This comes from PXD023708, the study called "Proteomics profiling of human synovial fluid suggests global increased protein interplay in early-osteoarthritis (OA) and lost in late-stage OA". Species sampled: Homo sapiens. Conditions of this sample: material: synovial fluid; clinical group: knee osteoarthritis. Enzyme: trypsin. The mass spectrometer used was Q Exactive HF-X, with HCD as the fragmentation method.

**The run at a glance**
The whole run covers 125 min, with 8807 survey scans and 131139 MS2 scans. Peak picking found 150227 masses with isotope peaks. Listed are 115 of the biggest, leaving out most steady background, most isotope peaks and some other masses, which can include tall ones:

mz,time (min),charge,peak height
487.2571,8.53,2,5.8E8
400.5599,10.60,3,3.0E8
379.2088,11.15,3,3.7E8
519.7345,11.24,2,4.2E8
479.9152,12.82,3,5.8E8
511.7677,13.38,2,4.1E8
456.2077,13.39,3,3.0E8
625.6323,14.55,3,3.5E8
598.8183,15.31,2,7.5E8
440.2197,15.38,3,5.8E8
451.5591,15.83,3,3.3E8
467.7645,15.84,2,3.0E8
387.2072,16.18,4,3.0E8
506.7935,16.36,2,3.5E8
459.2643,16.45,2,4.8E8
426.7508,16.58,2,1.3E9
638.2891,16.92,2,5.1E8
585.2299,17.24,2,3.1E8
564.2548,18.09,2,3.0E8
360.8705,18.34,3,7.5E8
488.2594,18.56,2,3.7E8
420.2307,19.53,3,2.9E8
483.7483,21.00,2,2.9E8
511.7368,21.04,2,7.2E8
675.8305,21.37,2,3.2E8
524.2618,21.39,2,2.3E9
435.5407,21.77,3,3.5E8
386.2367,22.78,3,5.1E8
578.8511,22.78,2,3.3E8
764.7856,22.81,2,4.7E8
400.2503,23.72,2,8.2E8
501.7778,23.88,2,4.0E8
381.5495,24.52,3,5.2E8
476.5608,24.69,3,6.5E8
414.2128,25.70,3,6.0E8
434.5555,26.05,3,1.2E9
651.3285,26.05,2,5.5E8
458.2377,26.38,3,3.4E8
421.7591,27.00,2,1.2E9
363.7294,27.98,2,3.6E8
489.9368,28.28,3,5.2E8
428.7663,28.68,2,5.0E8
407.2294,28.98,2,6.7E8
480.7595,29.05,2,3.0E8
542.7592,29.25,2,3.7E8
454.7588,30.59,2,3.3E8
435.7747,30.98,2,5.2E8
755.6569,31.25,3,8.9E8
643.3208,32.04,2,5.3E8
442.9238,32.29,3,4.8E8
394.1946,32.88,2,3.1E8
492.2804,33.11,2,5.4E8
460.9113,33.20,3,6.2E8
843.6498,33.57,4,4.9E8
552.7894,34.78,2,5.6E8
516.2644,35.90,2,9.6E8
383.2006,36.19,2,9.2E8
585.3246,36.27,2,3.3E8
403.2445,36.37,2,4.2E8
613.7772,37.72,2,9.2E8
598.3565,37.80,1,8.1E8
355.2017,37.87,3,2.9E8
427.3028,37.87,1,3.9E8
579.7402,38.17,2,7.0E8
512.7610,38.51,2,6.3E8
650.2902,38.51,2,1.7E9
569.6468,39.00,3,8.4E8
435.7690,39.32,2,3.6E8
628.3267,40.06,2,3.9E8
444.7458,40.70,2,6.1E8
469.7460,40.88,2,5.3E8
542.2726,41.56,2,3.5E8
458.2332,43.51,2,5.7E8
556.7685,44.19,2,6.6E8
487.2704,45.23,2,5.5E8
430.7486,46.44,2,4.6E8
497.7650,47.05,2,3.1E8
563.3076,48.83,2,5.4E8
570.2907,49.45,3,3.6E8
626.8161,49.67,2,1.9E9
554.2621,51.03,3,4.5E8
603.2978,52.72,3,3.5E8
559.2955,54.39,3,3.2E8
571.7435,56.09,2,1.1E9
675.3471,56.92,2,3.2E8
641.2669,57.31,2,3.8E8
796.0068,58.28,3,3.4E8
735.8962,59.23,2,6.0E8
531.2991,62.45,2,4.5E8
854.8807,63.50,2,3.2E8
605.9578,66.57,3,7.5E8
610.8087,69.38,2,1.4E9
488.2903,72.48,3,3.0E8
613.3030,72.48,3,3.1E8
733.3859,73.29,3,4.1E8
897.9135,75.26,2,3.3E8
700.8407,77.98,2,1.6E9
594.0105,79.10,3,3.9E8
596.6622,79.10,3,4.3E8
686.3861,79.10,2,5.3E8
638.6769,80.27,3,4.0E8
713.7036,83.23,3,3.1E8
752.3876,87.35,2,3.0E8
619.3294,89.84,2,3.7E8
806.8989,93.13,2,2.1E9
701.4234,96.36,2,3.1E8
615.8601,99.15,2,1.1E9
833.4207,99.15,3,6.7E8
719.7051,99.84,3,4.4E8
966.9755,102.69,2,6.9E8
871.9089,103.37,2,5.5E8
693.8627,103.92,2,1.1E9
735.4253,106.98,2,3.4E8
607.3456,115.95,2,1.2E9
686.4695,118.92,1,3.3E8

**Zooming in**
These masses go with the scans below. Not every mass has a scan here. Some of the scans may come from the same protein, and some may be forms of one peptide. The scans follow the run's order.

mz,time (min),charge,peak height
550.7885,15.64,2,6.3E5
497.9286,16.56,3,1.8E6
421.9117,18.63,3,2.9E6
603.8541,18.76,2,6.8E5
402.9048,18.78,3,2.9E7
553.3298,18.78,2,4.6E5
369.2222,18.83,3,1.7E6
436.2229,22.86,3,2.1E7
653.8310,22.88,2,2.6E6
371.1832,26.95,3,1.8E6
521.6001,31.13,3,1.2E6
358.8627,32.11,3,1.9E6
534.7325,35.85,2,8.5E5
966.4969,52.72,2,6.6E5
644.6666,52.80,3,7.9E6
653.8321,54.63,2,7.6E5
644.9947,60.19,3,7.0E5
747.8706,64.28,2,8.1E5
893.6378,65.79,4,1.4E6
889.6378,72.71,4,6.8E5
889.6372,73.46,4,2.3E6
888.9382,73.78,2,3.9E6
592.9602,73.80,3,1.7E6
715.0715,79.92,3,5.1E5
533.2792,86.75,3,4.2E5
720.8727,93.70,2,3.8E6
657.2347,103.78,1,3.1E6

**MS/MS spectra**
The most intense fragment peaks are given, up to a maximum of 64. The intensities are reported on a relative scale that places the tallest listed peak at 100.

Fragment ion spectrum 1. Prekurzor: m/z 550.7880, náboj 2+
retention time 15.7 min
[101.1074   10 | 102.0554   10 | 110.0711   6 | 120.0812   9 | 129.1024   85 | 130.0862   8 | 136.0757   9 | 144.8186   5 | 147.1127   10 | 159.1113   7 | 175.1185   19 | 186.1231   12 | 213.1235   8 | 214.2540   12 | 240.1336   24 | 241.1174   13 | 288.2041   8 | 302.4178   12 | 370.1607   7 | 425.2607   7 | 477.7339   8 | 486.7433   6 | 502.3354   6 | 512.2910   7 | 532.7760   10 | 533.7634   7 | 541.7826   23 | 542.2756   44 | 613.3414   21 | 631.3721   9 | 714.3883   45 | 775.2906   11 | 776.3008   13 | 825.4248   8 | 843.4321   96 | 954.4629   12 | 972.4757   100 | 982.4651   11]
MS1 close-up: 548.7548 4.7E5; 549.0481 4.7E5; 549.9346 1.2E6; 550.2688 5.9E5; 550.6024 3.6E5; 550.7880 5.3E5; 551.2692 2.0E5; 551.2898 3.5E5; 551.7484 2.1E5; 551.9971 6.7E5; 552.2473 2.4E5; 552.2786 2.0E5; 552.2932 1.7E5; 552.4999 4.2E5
Best candidate: KEETTSHLR (very high, 99%)
From: Isoform LMW of Kininogen-1 (KNG1, P01042-2) (or a close relative)
Ions assigned: a1 (101.1074); immonium E (102.0554); immonium H (110.0711); y1 (175.1185); b2-H2O (240.1336); b2-NH3 (241.1174); y2 (288.2041); b3-NH3 (370.1607); y3 (425.2607); y8-H2O++ (477.7339); y8++ (486.7433); y4 (512.2910); prec-H2O++ (541.7826); prec-NH3++ (542.2756); y5 (613.3414); y6 (714.3883); y7-H2O (825.4248); y7 (843.4321); y8-H2O (954.4629); y8 (972.4757)

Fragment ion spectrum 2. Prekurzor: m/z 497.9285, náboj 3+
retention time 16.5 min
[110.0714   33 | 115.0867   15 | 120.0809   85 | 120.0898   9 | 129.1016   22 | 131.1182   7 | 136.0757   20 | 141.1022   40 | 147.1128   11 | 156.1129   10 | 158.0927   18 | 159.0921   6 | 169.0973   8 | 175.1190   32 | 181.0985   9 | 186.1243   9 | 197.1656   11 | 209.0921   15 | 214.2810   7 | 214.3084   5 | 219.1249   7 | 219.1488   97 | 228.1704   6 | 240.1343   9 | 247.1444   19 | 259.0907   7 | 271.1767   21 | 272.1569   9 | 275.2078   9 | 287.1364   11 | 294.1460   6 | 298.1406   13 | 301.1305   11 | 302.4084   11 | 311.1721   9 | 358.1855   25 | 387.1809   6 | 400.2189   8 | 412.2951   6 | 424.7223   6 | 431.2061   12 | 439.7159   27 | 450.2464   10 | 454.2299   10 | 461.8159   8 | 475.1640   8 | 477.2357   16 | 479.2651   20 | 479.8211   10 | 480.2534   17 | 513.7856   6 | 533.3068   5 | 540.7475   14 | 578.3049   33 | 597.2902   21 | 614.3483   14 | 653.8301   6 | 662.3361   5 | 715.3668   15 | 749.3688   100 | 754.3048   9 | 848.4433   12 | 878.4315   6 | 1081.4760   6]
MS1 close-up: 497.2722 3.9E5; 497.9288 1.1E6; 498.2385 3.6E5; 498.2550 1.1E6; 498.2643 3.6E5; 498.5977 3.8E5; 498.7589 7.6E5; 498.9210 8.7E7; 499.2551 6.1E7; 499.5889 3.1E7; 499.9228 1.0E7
Best candidate: K(cam)IISDYHQQFR (moderate, 75%) / (cam)-KIISDYHQQFR (very low, 10%)
From: Apolipoprotein B-100 (APOB, P04114)
Ions assigned (top candidate): immonium H (110.0714); immonium F (120.0809); immonium Y (136.0757); b2-H2O++ (141.1022); y1-NH3 (158.0927); y1 (175.1190); y5++ (358.1855); b3 (412.2951); y6-NH3++ (431.2061); y6++ (439.7159); y3 (450.2464); y8++ (540.7475); y4 (578.3049); y9++ (597.2902); b5 (614.3483); y10++ (653.8301); y5 (715.3668); y6 (878.4315)

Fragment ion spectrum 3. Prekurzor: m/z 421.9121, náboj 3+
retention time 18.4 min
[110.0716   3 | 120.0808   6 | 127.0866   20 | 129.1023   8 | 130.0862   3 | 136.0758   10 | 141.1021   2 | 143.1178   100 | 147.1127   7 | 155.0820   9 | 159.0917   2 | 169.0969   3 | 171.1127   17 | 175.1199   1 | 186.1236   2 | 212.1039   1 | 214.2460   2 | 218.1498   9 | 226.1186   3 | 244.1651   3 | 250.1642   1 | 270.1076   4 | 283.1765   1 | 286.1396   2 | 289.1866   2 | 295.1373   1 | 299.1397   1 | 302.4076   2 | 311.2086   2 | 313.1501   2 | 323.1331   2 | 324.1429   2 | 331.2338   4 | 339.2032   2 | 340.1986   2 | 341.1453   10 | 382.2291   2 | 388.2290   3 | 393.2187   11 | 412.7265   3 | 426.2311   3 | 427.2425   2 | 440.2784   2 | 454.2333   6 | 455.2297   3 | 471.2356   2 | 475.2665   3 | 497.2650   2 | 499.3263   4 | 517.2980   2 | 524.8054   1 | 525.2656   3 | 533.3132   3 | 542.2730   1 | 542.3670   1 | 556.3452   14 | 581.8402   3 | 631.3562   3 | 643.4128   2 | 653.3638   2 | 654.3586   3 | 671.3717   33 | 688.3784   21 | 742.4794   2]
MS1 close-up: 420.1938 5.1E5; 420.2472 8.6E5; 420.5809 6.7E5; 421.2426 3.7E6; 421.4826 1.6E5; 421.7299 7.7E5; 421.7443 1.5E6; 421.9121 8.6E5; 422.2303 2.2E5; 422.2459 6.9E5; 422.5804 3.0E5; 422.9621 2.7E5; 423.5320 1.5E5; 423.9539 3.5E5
Best candidate: TPWHVTIK(cam)PK (low, 40%)
From: Complement C2 (C2, P06681), if the peptide is right
Ions assigned: immonium H (110.0716); y1-H2O (129.1023); y1-NH3 (130.0862); y1 (147.1127); immonium W (159.0917); a2 (171.1127); y2 (244.1651); y9+++ (388.2290); y7++ (440.2784); y8-NH3++ (524.8054); y8++ (533.3132); y4 (542.3670); y9++ (581.8402); y5 (643.4128); y6 (742.4794)

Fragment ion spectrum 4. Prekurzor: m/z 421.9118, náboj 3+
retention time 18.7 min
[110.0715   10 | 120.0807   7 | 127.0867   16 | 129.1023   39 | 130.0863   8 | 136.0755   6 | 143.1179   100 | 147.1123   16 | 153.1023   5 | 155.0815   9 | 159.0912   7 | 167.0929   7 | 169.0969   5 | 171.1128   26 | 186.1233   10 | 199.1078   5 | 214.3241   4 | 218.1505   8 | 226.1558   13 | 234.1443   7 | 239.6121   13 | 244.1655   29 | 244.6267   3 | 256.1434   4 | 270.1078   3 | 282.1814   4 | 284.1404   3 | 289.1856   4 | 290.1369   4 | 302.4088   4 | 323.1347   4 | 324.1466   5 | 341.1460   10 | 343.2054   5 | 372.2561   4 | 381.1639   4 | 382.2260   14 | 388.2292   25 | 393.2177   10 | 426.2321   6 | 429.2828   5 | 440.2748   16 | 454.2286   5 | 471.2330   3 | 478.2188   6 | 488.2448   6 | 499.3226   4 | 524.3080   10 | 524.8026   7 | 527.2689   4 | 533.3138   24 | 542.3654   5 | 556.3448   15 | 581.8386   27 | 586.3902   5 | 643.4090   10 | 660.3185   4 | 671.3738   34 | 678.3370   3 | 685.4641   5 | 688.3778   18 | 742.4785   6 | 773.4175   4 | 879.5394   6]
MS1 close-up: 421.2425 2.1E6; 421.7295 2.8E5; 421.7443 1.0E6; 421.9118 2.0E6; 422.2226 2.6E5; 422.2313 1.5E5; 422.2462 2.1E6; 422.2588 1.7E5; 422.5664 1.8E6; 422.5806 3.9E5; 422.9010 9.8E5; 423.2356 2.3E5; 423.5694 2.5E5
Best candidate: TPWHVTIK(cam)PK (moderate, 70%) / TPWH(cam)VTIKPK (very low, 5%)
From: Complement C2 (C2, P06681), if the peptide is right
Ions assigned (top candidate): immonium H (110.0715); y1-H2O (129.1023); y1-NH3 (130.0863); y1 (147.1123); immonium W (159.0912); a2 (171.1128); b2 (199.1078); y2-H2O (226.1558); y2 (244.1655); y9+++ (388.2292); y3 (429.2828); y7++ (440.2748); int VTIK(cam) (499.3226); y8-H2O++ (524.3080); y8-NH3++ (524.8026); y8++ (533.3138); y4 (542.3654); y9++ (581.8386); y5 (643.4090); y6 (742.4785); y7 (879.5394)

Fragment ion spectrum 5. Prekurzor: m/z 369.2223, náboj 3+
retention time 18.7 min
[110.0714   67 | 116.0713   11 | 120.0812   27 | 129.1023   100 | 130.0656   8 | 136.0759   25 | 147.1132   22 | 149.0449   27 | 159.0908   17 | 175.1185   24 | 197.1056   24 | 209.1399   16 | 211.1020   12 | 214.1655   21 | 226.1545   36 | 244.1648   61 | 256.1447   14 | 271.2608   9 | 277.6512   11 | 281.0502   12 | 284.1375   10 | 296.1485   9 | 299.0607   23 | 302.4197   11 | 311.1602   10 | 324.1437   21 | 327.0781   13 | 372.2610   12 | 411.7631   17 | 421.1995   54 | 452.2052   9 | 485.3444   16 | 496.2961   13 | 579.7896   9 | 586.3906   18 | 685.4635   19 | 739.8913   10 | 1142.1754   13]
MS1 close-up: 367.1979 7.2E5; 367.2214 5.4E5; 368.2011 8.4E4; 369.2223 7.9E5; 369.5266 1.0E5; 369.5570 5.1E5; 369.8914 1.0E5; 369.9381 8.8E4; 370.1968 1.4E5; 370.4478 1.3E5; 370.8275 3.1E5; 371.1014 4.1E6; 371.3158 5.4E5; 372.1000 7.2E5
Best candidate: PWHVTIKPK (very high, 99%)
From: Complement C2 (C2, P06681)
Ions assigned: immonium H (110.0714); y1-H2O (129.1023); y1 (147.1132); immonium W (159.0908); b3++ (211.1020); y2-H2O (226.1545); y2 (244.1648); a2 (256.1447); b2 (284.1375); int WH-CO (296.1485); b5++ (311.1602); int WH (324.1437); y3 (372.2610); y7++ (411.7631); b3 (421.1995); y4 (485.3444); y8-NH3++ (496.2961); y5 (586.3906); y6 (685.4635)

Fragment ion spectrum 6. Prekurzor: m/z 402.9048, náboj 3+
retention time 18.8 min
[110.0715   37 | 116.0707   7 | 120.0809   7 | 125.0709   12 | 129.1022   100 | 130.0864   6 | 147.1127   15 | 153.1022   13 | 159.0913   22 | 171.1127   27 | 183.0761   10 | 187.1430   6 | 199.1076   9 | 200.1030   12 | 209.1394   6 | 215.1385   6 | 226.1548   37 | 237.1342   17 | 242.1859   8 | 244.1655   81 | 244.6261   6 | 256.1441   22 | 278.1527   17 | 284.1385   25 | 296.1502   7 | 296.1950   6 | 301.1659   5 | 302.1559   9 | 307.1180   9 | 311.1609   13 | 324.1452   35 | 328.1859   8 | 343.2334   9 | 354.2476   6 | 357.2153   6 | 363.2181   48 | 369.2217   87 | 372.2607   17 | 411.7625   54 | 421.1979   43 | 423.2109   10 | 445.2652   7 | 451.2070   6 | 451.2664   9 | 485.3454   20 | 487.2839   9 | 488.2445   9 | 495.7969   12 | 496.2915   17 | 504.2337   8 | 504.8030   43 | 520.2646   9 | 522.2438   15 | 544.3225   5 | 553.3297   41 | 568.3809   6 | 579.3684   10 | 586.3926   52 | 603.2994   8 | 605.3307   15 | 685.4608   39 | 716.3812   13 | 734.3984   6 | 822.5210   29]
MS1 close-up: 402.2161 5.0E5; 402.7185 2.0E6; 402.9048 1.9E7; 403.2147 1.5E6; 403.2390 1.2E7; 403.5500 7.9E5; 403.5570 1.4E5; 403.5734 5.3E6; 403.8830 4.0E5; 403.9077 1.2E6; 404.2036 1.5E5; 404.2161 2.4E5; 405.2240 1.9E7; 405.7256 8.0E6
Against scan 5, this peptide measures about 101.05 Da heavier. Shared peaks include that scan's y1, y2, y3, y4, y5, y6 and y7++. Shifted by that mass: scan 5's b3 to 522.2438 (b4 here).
Best candidate: TPWHVTIKPK (very high, 99%)
From: Complement C2 (C2, P06681)
Ions assigned: immonium H (110.0715); y1-H2O (129.1022); y1-NH3 (130.0864); y1 (147.1127); immonium W (159.0913); a2 (171.1127); int TI-CO (187.1430); b2 (199.1076); int HV-CO (209.1394); int TI (215.1385); y2-H2O (226.1548); int HV (237.1342); int IK (242.1859); y2 (244.1655); int PW-CO (256.1441); int PW (284.1385); int WH-CO (296.1502); b5-H2O++ (302.1559); b5++ (311.1609); int WH (324.1452); y6++ (343.2334); y3-H2O (354.2476); y9+++ (369.2217); y3 (372.2607); y7++ (411.7625); int PWH (421.1979); int WHV (423.2109); int HVTI (451.2664); y4 (485.3454); y8-H2O++ (495.7969); y8-NH3++ (496.2915); b4-H2O (504.2337); y8++ (504.8030); int PWHV (520.2646); b4 (522.2438); y9-H2O++ (544.3225); y9++ (553.3297); y5-H2O (568.3809); y5 (586.3926); b5-H2O (603.2994); y6 (685.4608); int PWHVTI (734.3984); y7 (822.5210)

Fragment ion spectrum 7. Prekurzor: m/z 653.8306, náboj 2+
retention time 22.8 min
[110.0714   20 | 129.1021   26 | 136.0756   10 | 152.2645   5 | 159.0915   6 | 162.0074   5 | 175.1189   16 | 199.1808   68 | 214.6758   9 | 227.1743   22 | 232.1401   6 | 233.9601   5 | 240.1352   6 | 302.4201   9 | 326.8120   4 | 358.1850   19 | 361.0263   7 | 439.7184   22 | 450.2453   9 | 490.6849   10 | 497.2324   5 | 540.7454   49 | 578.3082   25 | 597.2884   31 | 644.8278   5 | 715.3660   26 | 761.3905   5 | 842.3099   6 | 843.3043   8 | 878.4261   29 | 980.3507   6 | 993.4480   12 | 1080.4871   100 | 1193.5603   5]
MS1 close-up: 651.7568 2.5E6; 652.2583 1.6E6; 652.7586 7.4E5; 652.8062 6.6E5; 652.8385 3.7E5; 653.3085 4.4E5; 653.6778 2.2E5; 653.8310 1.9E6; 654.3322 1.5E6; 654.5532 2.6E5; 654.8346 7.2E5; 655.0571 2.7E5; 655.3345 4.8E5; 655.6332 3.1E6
Best candidate: IISDYHQQFR (very high, 99%)
From: Apolipoprotein B-100 (APOB, P04114)
Ions assigned: immonium H (110.0714); immonium Y (136.0756); y1 (175.1189); a2 (199.1808); b2 (227.1743); y5++ (358.1850); y6++ (439.7184); y3 (450.2453); y7++ (497.2324); y8++ (540.7454); y4 (578.3082); y9++ (597.2884); prec-H2O++ (644.8278); y5 (715.3660); y6 (878.4261); y7 (993.4480); y8 (1080.4871); y9 (1193.5603)

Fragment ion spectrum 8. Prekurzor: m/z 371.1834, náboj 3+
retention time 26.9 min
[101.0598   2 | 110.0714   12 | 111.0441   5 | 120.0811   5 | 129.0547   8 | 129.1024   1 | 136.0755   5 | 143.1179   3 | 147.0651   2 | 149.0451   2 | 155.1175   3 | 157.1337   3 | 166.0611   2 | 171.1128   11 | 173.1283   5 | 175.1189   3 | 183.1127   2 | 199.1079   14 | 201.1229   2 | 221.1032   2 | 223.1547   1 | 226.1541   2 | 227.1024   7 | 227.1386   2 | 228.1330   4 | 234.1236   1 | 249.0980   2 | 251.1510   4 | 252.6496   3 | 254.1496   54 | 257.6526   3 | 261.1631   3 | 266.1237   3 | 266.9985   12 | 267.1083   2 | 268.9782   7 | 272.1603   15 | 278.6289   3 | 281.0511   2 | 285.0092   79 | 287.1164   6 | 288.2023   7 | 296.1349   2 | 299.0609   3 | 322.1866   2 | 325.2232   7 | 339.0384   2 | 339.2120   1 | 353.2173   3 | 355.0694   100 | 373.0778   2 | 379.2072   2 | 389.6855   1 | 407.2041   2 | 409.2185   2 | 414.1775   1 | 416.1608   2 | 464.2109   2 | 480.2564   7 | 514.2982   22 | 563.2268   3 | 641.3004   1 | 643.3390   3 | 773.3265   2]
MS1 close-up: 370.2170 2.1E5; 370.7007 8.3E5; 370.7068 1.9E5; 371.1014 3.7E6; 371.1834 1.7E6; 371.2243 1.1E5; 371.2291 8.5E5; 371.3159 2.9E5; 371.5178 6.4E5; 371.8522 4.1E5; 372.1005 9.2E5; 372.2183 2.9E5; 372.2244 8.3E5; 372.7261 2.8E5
Best candidate: ALHQVFEHM (moderate, 75%)
From: Complement C2 (C2, P06681), if the peptide is right
Ions assigned: immonium H (110.0714); immonium F (120.0811); a2 (157.1337); y2 (287.1164); b3 (322.1866); y3 (416.1608); y7++ (464.2109); y4 (563.2268); y6-NH3 (773.3265)

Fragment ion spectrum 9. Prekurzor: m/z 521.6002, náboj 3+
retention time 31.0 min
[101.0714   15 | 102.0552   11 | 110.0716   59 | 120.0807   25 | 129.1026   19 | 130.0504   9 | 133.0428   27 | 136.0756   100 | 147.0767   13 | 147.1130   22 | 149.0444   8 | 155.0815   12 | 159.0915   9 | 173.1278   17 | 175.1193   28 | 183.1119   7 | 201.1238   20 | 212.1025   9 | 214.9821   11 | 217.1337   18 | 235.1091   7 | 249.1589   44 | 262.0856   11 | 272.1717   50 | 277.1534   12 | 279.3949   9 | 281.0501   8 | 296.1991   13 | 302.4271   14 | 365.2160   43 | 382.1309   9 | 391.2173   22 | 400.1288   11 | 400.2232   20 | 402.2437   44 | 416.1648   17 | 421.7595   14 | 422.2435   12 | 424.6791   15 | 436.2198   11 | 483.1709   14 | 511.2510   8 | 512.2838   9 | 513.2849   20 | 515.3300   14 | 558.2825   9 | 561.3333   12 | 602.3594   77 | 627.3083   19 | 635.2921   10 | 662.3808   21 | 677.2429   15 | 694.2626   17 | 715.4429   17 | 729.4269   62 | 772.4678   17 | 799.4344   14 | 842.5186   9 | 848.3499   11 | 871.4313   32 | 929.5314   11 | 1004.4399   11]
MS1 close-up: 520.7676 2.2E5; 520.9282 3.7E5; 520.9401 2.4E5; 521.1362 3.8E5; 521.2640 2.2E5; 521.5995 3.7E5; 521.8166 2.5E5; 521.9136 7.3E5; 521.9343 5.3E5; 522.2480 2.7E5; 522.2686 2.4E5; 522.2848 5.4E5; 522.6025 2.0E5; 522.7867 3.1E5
Best candidate: GAGHC(cam)PNPGISLGAVR (very high, 99%)
From: Complement C2 (C2, P06681)
Ions assigned: a2 (101.0714); immonium H (110.0716); immonium C(cam) (133.0428); y1 (175.1193); y4 (402.2437); b9-NH3++ (416.1648); b9++ (424.6791); b5 (483.1709); y5 (515.3300); y6 (602.3594); b7-NH3 (677.2429); b7 (694.2626); y7 (715.4429); y8 (772.4678); b9 (848.3499)

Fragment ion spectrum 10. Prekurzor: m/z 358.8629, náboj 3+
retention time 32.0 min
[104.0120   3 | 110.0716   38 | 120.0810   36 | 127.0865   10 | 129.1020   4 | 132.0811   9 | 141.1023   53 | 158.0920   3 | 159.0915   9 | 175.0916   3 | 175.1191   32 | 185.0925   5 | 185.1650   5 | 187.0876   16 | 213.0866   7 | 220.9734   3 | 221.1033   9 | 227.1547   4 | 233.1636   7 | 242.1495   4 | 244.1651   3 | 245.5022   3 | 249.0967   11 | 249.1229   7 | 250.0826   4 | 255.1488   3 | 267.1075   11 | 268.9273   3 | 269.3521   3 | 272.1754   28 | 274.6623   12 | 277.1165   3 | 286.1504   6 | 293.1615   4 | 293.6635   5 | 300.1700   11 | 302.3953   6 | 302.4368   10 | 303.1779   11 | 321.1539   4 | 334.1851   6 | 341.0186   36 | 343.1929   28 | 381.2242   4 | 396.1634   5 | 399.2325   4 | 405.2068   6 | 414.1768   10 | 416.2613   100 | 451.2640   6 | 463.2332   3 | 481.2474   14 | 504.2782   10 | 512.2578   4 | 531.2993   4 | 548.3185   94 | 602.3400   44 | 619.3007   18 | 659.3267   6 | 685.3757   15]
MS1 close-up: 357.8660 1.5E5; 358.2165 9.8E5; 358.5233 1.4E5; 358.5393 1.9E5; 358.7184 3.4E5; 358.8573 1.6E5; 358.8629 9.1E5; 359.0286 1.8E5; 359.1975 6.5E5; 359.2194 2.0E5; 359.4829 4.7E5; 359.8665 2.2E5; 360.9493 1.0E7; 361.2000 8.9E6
Best candidate: LFEHPLYR (high, 90%)
From: Extracellular serine/threonine protein kinase FAM20C (FAM20C, Q8IXL6)
Ions assigned: immonium H (110.0716); immonium F (120.0810); y1-NH3 (158.0920); y1 (175.1191); a2 (233.1636); y4++ (274.6623); y2-NH3 (321.1539); y5++ (343.1929); int FEH-H2O (396.1634); int FEH (414.1768); y3 (451.2640); y7++ (481.2474); y4 (548.3185); y5 (685.3757)

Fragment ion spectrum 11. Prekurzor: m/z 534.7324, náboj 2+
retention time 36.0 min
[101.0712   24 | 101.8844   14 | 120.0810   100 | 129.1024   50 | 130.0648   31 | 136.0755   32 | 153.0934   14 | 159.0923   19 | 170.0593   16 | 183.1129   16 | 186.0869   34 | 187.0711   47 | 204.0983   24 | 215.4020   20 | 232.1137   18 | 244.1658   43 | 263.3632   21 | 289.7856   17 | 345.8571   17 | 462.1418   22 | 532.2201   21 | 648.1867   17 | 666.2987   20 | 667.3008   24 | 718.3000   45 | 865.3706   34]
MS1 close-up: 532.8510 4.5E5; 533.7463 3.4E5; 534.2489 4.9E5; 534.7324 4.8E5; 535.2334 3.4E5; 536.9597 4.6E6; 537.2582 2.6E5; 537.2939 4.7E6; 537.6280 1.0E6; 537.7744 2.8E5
Best candidate: KQC(cam)DWFQG (moderate, 75%)
From: Collagen alpha-3(VI) chain (COL6A3, P12111), if the peptide is right
Ions assigned: immonium Q (101.0712); immonium F (120.0810); immonium W (159.0923); y2-H2O (186.0869); y2-NH3 (187.0711); y2 (204.0983); int C(cam)DW (462.1418); b4 (532.2201); b5 (718.3000); b6 (865.3706)

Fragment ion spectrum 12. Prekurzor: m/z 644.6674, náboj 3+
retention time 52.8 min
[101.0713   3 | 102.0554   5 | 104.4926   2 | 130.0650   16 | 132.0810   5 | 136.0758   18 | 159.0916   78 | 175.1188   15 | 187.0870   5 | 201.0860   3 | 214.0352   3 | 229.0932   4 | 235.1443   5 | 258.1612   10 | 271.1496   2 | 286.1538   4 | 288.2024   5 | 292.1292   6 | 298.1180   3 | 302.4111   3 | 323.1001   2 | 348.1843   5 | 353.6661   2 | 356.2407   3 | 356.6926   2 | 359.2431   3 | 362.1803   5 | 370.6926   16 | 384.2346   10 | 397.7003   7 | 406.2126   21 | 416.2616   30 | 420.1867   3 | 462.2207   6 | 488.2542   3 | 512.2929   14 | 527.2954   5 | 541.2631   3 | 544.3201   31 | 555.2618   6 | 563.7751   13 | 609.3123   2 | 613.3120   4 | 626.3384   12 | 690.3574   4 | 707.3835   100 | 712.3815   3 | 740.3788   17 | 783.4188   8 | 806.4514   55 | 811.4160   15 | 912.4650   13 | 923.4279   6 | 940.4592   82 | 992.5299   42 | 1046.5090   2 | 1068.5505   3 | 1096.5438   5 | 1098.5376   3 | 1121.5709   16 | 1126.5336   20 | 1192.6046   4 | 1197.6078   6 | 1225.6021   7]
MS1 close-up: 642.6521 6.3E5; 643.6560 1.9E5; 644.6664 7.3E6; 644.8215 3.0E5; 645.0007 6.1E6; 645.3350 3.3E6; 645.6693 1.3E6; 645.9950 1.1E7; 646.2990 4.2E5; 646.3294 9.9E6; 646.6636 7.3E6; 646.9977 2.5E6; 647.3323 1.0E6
Best candidate: RNLQNNAEWVYQGAIR (very high, 99%)
From: Apolipoprotein B-100 (APOB, P04114)
Ions assigned: immonium Q (101.0713); immonium E (102.0554); immonium Y (136.0758); immonium W (159.0916); y1 (175.1188); int AE (201.0860); int NN (229.0932); int WV-CO (258.1612); b2 (271.1496); int WV (286.1538); y2 (288.2024); int YQ (292.1292); a3 (356.2407); y3 (359.2431); b6-NH3++ (362.1803); b6++ (370.6926); b3 (384.2346); b7-NH3++ (397.7003); b7++ (406.2126); y4 (416.2616); int YQGA (420.1867); b8-NH3++ (462.2207); y8-NH3++ (488.2542); b4 (512.2929); y5-NH3 (527.2954); y5 (544.3201); b9-NH3++ (555.2618); b9++ (563.7751); b5-NH3 (609.3123); b10++ (613.3120); b5 (626.3384); y6-NH3 (690.3574); y6 (707.3835); a6 (712.3815); b6 (740.3788); a7 (783.4188); y7 (806.4514); b7 (811.4160); a8 (912.4650); b8-NH3 (923.4279); b8 (940.4592); y8 (992.5299); a9 (1098.5376); y9 (1121.5709); b9 (1126.5336); y10 (1192.6046); a10 (1197.6078); b10 (1225.6021)

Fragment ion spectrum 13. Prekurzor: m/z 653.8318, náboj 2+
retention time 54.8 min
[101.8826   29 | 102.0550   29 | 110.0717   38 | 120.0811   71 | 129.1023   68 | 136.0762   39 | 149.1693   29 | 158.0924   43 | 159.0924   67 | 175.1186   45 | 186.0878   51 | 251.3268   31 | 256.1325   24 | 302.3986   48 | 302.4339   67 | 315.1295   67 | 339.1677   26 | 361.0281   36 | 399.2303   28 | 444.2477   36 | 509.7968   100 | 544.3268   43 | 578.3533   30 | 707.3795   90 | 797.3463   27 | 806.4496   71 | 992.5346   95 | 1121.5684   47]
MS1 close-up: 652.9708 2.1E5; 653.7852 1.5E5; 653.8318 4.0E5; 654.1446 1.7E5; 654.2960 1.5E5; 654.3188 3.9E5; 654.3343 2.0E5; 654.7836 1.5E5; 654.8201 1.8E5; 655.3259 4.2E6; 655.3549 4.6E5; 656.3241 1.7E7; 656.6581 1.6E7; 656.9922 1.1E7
Against scan 12, the neutral mass is about 625.33 Da lighter. Shared peaks include that scan's y1, y5, y6, y7, y8 and y9. Moved by the same mass: that scan's b7 to 186.0878 (b2 here), b8 to 315.1295 (b3 here).
Best candidate: NAEWVYQGAIR (very high, 99%)
From: Apolipoprotein B-100 (APOB, P04114)
Ions assigned: immonium E (102.0550); immonium Y (136.0762); a2 (158.0924); immonium W (159.0924); y1 (175.1186); b2 (186.0878); b3 (315.1295); y4-NH3 (399.2303); y5 (544.3268); y6 (707.3795); y7 (806.4496); y8 (992.5346); y9 (1121.5684)

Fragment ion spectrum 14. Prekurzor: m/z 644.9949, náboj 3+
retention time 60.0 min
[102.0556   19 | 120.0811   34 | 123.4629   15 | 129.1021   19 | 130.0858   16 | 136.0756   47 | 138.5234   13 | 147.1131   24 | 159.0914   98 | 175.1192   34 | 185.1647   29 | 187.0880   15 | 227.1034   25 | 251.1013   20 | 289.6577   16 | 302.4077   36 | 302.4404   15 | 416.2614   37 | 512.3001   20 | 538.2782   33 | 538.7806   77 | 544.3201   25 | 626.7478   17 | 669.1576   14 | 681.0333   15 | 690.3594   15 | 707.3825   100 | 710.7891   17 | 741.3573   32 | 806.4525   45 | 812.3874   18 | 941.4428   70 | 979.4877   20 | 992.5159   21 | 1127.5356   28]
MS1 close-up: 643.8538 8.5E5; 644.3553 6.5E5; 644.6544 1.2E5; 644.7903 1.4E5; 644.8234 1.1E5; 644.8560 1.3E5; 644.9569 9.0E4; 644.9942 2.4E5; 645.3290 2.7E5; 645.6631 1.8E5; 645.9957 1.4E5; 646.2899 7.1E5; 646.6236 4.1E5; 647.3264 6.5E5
Against scan 12, the neutral mass is about 0.98 Da heavier. Shared peaks include scan 12's b4, y1, y4, y5, y6 and y7. Shifted by that mass: that scan's b6 to 741.3573, b8 to 941.4428, b9 to 1127.5356.
Best candidate: RNLQNN(deam)AEWVYQGAIR (low, 55%) / RNLQN(deam)NAEWVYQGAIR (very low, 30%) / RN(deam)LQNNAEWVYQGAIR (very low, 10%)
From: Apolipoprotein B-100 (APOB, P04114)
Ions assigned (top candidate): immonium E (102.0556); immonium Y (136.0756); immonium W (159.0914); y1 (175.1192); y4 (416.2614); b4 (512.3001); y5 (544.3201); y6-NH3 (690.3594); y6 (707.3825); b6 (741.3573); y7 (806.4525); b8 (941.4428); b9 (1127.5356)

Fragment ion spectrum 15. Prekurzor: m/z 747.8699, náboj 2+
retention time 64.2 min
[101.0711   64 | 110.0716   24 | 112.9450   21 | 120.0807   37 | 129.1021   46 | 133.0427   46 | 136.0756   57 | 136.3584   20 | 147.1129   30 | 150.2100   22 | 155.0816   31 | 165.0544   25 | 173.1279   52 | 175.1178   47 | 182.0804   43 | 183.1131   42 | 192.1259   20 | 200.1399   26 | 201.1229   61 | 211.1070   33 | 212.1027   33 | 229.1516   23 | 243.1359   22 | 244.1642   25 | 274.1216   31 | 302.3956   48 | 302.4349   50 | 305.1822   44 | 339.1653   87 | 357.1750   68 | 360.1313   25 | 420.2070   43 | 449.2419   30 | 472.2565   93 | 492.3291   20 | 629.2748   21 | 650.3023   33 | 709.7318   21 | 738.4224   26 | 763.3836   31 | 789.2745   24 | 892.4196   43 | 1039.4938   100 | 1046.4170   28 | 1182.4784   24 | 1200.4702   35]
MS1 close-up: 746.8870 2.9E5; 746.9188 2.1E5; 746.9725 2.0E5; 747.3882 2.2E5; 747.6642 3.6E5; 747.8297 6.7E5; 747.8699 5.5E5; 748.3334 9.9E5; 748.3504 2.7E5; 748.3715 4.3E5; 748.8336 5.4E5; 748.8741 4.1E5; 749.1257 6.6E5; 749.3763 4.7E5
Best candidate: EVQVFEITEN(deam)SAK (very high, 99%)
From: Collagen alpha-3(VI) chain (COL6A3, P12111)
Ions assigned: immonium Q (101.0711); immonium F (120.0807); y1-H2O (129.1021); y1 (147.1129); y2-H2O (200.1399); a2 (201.1229); b2-H2O (211.1070); y3 (305.1822); b3-H2O (339.1653); b3 (357.1750); y4 (420.2070); y6 (650.3023); y7 (763.3836); y8 (892.4196); y9 (1039.4938)

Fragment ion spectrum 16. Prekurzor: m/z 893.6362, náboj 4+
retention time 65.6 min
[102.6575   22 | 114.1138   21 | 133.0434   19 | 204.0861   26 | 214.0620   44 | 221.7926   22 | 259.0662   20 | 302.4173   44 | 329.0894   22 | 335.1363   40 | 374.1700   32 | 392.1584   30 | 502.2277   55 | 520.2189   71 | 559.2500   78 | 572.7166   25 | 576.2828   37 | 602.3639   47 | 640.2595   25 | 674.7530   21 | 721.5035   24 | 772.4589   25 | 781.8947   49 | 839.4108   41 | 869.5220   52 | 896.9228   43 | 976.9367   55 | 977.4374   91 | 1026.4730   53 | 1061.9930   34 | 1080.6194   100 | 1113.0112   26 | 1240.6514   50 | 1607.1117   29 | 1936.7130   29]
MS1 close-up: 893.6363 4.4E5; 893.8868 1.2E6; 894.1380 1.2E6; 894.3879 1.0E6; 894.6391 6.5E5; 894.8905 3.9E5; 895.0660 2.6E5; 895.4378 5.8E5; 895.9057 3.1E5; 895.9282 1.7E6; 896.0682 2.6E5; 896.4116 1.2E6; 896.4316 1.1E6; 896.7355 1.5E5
Best candidate: QC(cam)RPN(deam)GM(ox)WDGETAVC(cam)DN(deam)GAGHC(cam)PNPGISLGAVR (moderate, 80%) / QC(cam)R(cit)PNGM(ox)WDGETAVC(cam)DN(deam)GAGHC(cam)PNPGISLGAVR (very low, 5%)
From: Complement C2 (C2, P06681)
Ions assigned (top candidate): immonium C(cam) (133.0434); b9-H2O++ (572.7166); y6 (602.3639); b5-NH3 (640.2595); b11++ (674.7530); y8 (772.4589); y16++ (781.8947); y17++ (839.4108); y9 (869.5220); y18++ (896.9228); y19++ (976.9367); y19++ iso1 (977.4374); y20++ (1026.4730); y21++ (1061.9930); y11 (1080.6194); y12 (1240.6514)

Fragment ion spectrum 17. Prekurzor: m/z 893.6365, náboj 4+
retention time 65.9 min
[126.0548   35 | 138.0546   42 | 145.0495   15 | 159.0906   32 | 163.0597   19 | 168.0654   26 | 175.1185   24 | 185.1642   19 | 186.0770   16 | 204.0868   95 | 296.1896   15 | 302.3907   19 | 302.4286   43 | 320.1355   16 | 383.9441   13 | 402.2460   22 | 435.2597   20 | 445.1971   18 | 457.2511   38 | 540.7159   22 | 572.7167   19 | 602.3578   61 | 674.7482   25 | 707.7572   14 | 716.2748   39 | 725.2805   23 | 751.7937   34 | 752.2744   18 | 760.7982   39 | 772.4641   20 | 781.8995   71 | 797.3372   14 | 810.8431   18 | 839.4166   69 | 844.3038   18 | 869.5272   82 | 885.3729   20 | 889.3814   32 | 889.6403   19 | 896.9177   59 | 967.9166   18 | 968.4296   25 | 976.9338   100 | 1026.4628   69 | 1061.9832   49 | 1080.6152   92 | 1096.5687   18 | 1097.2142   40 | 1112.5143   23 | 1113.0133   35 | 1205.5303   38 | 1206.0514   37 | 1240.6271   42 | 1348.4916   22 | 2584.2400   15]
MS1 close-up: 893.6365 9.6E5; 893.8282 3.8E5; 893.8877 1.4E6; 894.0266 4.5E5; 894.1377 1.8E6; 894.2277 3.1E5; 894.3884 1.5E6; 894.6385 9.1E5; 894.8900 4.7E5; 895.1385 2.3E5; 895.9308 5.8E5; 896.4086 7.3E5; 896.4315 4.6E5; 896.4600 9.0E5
Against scan 9, this peptide measures about 2008.74 Da heavier. Recurring here: that scan's y1, y4, y6 and y8.
Best candidate: QC(cam)RPN(deam)GM(ox)WDGETAVC(cam)DN(deam)GAGHC(cam)PNPGISLGAVR (high, 85%) / QC(cam)RP(ox)N(deam)GMWDGETAVC(cam)DN(deam)GAGHC(cam)PNPGISLGAVR (very low, 5%)
From: Complement C2 (C2, P06681)
Ions assigned (top candidate): immonium W (159.0906); y1 (175.1185); b5-H2O++ (320.1355); y4 (402.2460); y9++ (435.2597); b3 (445.1971); b9-H2O++ (572.7167); y6 (602.3578); b11++ (674.7482); b12-H2O++ (716.2748); b12++ (725.2805); b13-H2O++ (751.7937); b13-NH3++ (752.2744); b13++ (760.7982); y8 (772.4641); y16++ (781.8995); b7-CH4SO (797.3372); y17++ (839.4166); b7-NH3 (844.3038); y9 (869.5272); prec-NH3++++ (889.3814); prec-NH3++++ iso1 (889.6403); y18++ (896.9177); y19-H2O++ (967.9166); y19-NH3++ (968.4296); y19++ (976.9338); y20++ (1026.4628); y21++ (1061.9832); y11 (1080.6152); y22++ (1112.5143); y22++ iso1 (1113.0133); y24++ (1205.5303); y12 (1240.6271); b11 (1348.4916)

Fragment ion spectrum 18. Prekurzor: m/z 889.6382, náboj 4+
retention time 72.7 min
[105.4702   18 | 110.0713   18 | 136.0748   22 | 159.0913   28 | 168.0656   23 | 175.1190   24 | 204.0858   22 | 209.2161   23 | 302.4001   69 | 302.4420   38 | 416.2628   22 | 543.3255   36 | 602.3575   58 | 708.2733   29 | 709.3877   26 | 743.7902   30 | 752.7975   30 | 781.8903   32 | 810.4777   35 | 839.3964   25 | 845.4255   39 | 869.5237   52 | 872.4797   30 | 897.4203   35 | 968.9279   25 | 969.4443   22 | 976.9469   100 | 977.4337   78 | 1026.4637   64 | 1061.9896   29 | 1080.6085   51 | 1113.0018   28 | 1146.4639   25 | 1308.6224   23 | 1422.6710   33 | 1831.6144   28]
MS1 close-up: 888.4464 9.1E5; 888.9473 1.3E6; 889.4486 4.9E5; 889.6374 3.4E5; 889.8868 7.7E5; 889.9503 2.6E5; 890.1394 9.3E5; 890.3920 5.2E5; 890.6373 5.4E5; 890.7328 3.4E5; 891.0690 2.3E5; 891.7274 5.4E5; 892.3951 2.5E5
Compared with scan 17, the neutral mass is about 15.99 Da lighter. Shared peaks include that scan's y1, y6, y9, y11, y16++, y19++, y20++ and y21++. Moved by the same mass, divided by the ion's charge: that scan's b13++ to 752.7975.
Best candidate: QC(cam)RPN(deam)GMWDGETAVC(cam)DN(deam)GAGHC(cam)PNPGISLGAVR (high, 85%)
From: Complement C2 (C2, P06681)
Ions assigned: immonium H (110.0713); immonium W (159.0913); y1 (175.1190); y6 (602.3575); b12-H2O++ (708.2733); b13-H2O++ (743.7902); b13++ (752.7975); y16++ (781.8903); y17++ (839.3964); y9 (869.5237); y19++ (976.9469); y20++ (1026.4637); y21++ (1061.9896); y11 (1080.6085); b9 (1146.4639)

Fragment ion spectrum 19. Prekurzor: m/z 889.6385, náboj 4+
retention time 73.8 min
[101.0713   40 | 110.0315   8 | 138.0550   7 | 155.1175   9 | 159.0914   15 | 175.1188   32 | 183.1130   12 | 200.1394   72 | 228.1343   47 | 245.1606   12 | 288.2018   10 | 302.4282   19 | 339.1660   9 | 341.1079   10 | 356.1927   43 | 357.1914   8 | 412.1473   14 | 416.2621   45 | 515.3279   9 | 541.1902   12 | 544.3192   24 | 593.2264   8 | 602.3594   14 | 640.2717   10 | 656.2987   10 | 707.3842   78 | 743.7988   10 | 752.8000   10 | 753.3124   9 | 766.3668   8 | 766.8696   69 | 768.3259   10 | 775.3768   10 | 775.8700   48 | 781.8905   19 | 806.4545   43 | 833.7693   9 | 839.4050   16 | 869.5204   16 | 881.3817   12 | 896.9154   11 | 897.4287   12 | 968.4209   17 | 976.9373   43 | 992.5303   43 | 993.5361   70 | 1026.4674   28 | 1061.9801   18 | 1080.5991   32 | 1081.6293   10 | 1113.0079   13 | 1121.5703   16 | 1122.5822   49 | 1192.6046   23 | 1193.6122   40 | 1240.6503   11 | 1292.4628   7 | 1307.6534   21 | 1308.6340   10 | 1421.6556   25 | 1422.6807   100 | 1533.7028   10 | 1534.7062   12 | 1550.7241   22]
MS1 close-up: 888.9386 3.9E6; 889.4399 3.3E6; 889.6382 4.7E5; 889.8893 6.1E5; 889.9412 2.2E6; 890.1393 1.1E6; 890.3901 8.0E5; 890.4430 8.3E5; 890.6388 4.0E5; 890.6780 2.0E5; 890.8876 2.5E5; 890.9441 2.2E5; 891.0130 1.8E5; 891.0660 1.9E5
The same precursor as scan 18. Recurring here: scan 18's y6, y9, y11, y16++, y17++, y19++, y20++ and y21++.
Best candidate: QC(cam)RPN(deam)GMWDGETAVC(cam)DN(deam)GAGHC(cam)PNPGISLGAVR (moderate, 65%)
From: Complement C2 (C2, P06681), if the peptide is right
Ions assigned: a1 (101.0713); immonium W (159.0914); y1 (175.1188); int GAV (228.1343); y5 (515.3279); b10-H2O++ (593.2264); y6 (602.3594); b13-H2O++ (743.7988); b13++ (752.8000); y16++ (781.8905); y17++ (839.4050); y9 (869.5204); y18++ (896.9154); y19-NH3++ (968.4209); y19++ (976.9373); y20++ (1026.4674); y21++ (1061.9801); y11 (1080.5991); y12 (1240.6503)

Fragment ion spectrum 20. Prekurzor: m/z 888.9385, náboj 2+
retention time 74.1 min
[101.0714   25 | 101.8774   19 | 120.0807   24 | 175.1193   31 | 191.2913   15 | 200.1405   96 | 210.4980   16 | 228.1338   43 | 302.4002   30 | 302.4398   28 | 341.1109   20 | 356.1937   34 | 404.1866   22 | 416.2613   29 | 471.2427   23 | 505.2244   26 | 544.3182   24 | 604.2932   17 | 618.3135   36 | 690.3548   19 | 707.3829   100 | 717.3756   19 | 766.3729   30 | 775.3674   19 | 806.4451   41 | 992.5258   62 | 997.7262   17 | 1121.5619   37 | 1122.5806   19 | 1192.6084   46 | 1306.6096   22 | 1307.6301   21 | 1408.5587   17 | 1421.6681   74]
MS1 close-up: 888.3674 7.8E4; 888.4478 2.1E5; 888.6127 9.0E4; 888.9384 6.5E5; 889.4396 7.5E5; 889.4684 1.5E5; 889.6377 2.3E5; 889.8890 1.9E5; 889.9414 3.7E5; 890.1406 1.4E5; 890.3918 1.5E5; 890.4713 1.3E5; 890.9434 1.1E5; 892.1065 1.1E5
Against scan 12, the neutral mass is about 155.12 Da lighter. The peaks in common include that scan's y1, y4, y5, y6, y7, y8, y9 and y10.
Best candidate: NLQNN(deam)AEWVYQGAIR (high, 95%)
From: Apolipoprotein B-100 (APOB, P04114)
Ions assigned: immonium Q (101.0714); y1 (175.1193); a2 (200.1405); b2 (228.1338); b3 (356.1937); y4 (416.2613); y5 (544.3182); y6-NH3 (690.3548); y6 (707.3829); y13-H2O++ (766.3729); y13++ (775.3674); y7 (806.4451); y8 (992.5258); y9 (1121.5619); y10 (1192.6084); y11 (1307.6301); y12 (1421.6681)

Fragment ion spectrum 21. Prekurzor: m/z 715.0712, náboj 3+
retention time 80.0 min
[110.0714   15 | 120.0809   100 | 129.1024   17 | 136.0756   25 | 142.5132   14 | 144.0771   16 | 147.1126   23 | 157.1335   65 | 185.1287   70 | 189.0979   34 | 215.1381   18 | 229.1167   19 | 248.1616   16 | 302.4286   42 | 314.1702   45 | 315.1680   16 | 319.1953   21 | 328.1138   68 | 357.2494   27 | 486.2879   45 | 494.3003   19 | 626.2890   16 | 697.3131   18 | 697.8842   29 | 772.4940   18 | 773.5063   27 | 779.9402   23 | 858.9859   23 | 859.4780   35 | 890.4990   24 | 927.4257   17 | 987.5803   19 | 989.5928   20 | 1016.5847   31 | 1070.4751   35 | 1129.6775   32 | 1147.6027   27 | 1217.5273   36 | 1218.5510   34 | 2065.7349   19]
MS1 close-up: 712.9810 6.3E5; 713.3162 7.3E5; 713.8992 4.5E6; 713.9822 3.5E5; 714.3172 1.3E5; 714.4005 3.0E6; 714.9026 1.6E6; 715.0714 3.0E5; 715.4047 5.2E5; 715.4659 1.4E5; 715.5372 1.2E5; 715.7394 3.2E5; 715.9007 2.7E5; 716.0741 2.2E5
Best candidate: IAELSATAQEIIK(cam)SQAIATK (very low, 35%)
From: Apolipoprotein B-100 (APOB, P04114), if the peptide is right
Ions assigned: y1-H2O (129.1024); y1 (147.1126); a2 (157.1335); b2 (185.1287); y2 (248.1616); b3 (314.1702); y3 (319.1953); y5-NH3 (486.2879); y14++ (779.9402); y16++ (858.9859); y10 (1129.6775)

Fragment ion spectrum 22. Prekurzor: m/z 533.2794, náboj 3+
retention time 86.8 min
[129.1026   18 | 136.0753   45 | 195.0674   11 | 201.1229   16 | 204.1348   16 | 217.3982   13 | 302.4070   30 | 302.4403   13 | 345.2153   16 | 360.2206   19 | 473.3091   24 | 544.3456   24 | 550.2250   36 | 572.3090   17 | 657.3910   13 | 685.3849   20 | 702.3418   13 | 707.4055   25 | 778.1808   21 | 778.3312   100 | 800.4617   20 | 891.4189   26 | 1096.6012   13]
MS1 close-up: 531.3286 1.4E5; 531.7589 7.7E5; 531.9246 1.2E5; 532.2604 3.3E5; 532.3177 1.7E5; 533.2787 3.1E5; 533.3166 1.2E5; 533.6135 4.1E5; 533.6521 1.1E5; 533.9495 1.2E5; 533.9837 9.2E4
Best candidate: RN(deam)DYLDIYAIGVGK (high, 95%)
From: Complement C2 (C2, P06681)
Ions assigned: y1-H2O (129.1026); immonium Y (136.0753); y2 (204.1348); y4 (360.2206); y5 (473.3091); y6 (544.3456); b4 (550.2250); y7 (707.4055); b6 (778.3312); b7 (891.4189)

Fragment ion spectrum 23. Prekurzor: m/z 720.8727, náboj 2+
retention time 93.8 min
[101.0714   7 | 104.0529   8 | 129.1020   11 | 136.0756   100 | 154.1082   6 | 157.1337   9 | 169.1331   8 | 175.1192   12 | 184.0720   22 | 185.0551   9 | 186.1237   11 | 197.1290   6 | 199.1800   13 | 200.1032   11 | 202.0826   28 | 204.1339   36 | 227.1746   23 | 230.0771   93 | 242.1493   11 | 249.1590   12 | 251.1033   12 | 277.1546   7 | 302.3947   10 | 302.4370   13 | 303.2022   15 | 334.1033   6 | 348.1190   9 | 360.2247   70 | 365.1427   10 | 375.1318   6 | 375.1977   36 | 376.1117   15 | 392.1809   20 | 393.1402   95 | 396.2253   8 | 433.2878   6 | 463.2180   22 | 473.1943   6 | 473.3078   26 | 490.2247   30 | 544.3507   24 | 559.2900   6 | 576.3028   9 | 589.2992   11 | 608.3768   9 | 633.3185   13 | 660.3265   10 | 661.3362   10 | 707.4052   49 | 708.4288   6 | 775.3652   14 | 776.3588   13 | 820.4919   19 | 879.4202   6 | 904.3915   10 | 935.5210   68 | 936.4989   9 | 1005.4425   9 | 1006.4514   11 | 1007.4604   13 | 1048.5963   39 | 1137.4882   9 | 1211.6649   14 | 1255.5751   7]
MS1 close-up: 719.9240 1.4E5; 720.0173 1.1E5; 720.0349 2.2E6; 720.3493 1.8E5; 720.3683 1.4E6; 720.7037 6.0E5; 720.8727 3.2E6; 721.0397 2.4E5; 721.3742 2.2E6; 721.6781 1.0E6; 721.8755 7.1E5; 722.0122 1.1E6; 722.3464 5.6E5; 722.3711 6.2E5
Relative to scan 22, this peptide measures about 157.09 Da lighter. The peaks in common include that scan's y2, y4, y5 and y7. Shifted by that mass: scan 22's b4 to 393.1402 (b3 here).
Best candidate: NDYLDIYAIGVGK (very high, 99%)
From: Complement C2 (C2, P06681)
Ions assigned: y1-H2O (129.1020); immonium Y (136.0756); y2-H2O (186.1237); a2 (202.0826); y2 (204.1339); b2 (230.0771); int AIG (242.1493); int YL-CO (249.1590); int YL (277.1546); y3 (303.2022); y4 (360.2247); a3 (365.1427); b3-H2O (375.1318); b3-NH3 (376.1117); int DYL (392.1809); b3 (393.1402); int DIYA (463.2180); y5 (473.3078); y7 (707.4052); y8 (820.4919); y9 (935.5210); y10 (1048.5963); y11 (1211.6649)
Likely interfering peptide: ILLQGTPVAQMTEDAVDAER, charge 3, m/z 719.70; its peaks: y1 (175.1192); b2 (227.1746); y3 (375.1977); y4 (490.2247); y6 (660.3265); y9 (1005.4425)

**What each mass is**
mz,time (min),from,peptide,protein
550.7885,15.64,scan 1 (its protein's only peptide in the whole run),KEETTSHLR,KNG1 (or a close relative) (rests on one peptide)
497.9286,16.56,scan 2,K(cam)IISDYHQQFR (site uncertain),APOB
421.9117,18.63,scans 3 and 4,TPWHVTIK(cam)PK (uncertain),"C2, if the peptide is right"
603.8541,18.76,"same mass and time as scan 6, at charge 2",TPWHVTIKPK,C2
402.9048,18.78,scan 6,TPWHVTIKPK,C2
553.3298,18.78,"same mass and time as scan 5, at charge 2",PWHVTIKPK,C2
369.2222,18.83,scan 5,PWHVTIKPK,C2
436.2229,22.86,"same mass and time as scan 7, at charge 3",IISDYHQQFR,APOB
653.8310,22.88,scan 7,IISDYHQQFR,APOB
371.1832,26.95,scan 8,ALHQVFEHM (uncertain),"C2, if the peptide is right"
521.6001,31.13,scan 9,GAGHC(cam)PNPGISLGAVR,C2
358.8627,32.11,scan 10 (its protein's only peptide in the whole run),LFEHPLYR,FAM20C (rests on one peptide)
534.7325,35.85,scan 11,KQC(cam)DWFQG (uncertain),"COL6A3, if the peptide is right"
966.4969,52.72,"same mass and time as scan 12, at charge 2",RNLQNNAEWVYQGAIR,APOB
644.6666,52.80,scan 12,RNLQNNAEWVYQGAIR,APOB
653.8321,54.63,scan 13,NAEWVYQGAIR,APOB
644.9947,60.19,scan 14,RNLQNN(deam)AEWVYQGAIR (site uncertain),APOB
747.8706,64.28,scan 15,EVQVFEITEN(deam)SAK,COL6A3
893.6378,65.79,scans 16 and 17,QC(cam)RPN(deam)GM(ox)WDGETAVC(cam)DN(deam)GAGHC(cam)PNPGISLGAVR (site uncertain),C2
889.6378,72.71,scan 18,QC(cam)RPN(deam)GMWDGETAVC(cam)DN(deam)GAGHC(cam)PNPGISLGAVR,C2
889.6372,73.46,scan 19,QC(cam)RPN(deam)GMWDGETAVC(cam)DN(deam)GAGHC(cam)PNPGISLGAVR (uncertain),"C2, if the peptide is right"
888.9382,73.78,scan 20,NLQNN(deam)AEWVYQGAIR,APOB
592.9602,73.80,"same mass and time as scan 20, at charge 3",NLQNN(deam)AEWVYQGAIR,APOB
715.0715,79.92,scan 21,IAELSATAQEIIK(cam)SQAIATK (only a guess),"APOB, if the peptide is right"
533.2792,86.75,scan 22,RN(deam)DYLDIYAIGVGK,C2
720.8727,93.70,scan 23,NDYLDIYAIGVGK,C2
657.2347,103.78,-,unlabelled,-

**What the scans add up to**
- Scans 2, 7, 12, 13, 14 and 20: 5 peptides of Apolipoprotein B-100 (APOB, P04114). These scans cover residues 4106-4121 and 4486-4496 of its 4563 residues. Scan 21 may belong here too.
- Scans 5, 6, 9, 16, 17, 18, 22 and 23: 6 peptides of Complement C2 (C2, P06681). These scans cover residues 130-162, 402-415 and 478-487 of its 752 residues. Scans 3, 4, 8 and 19 may belong here too.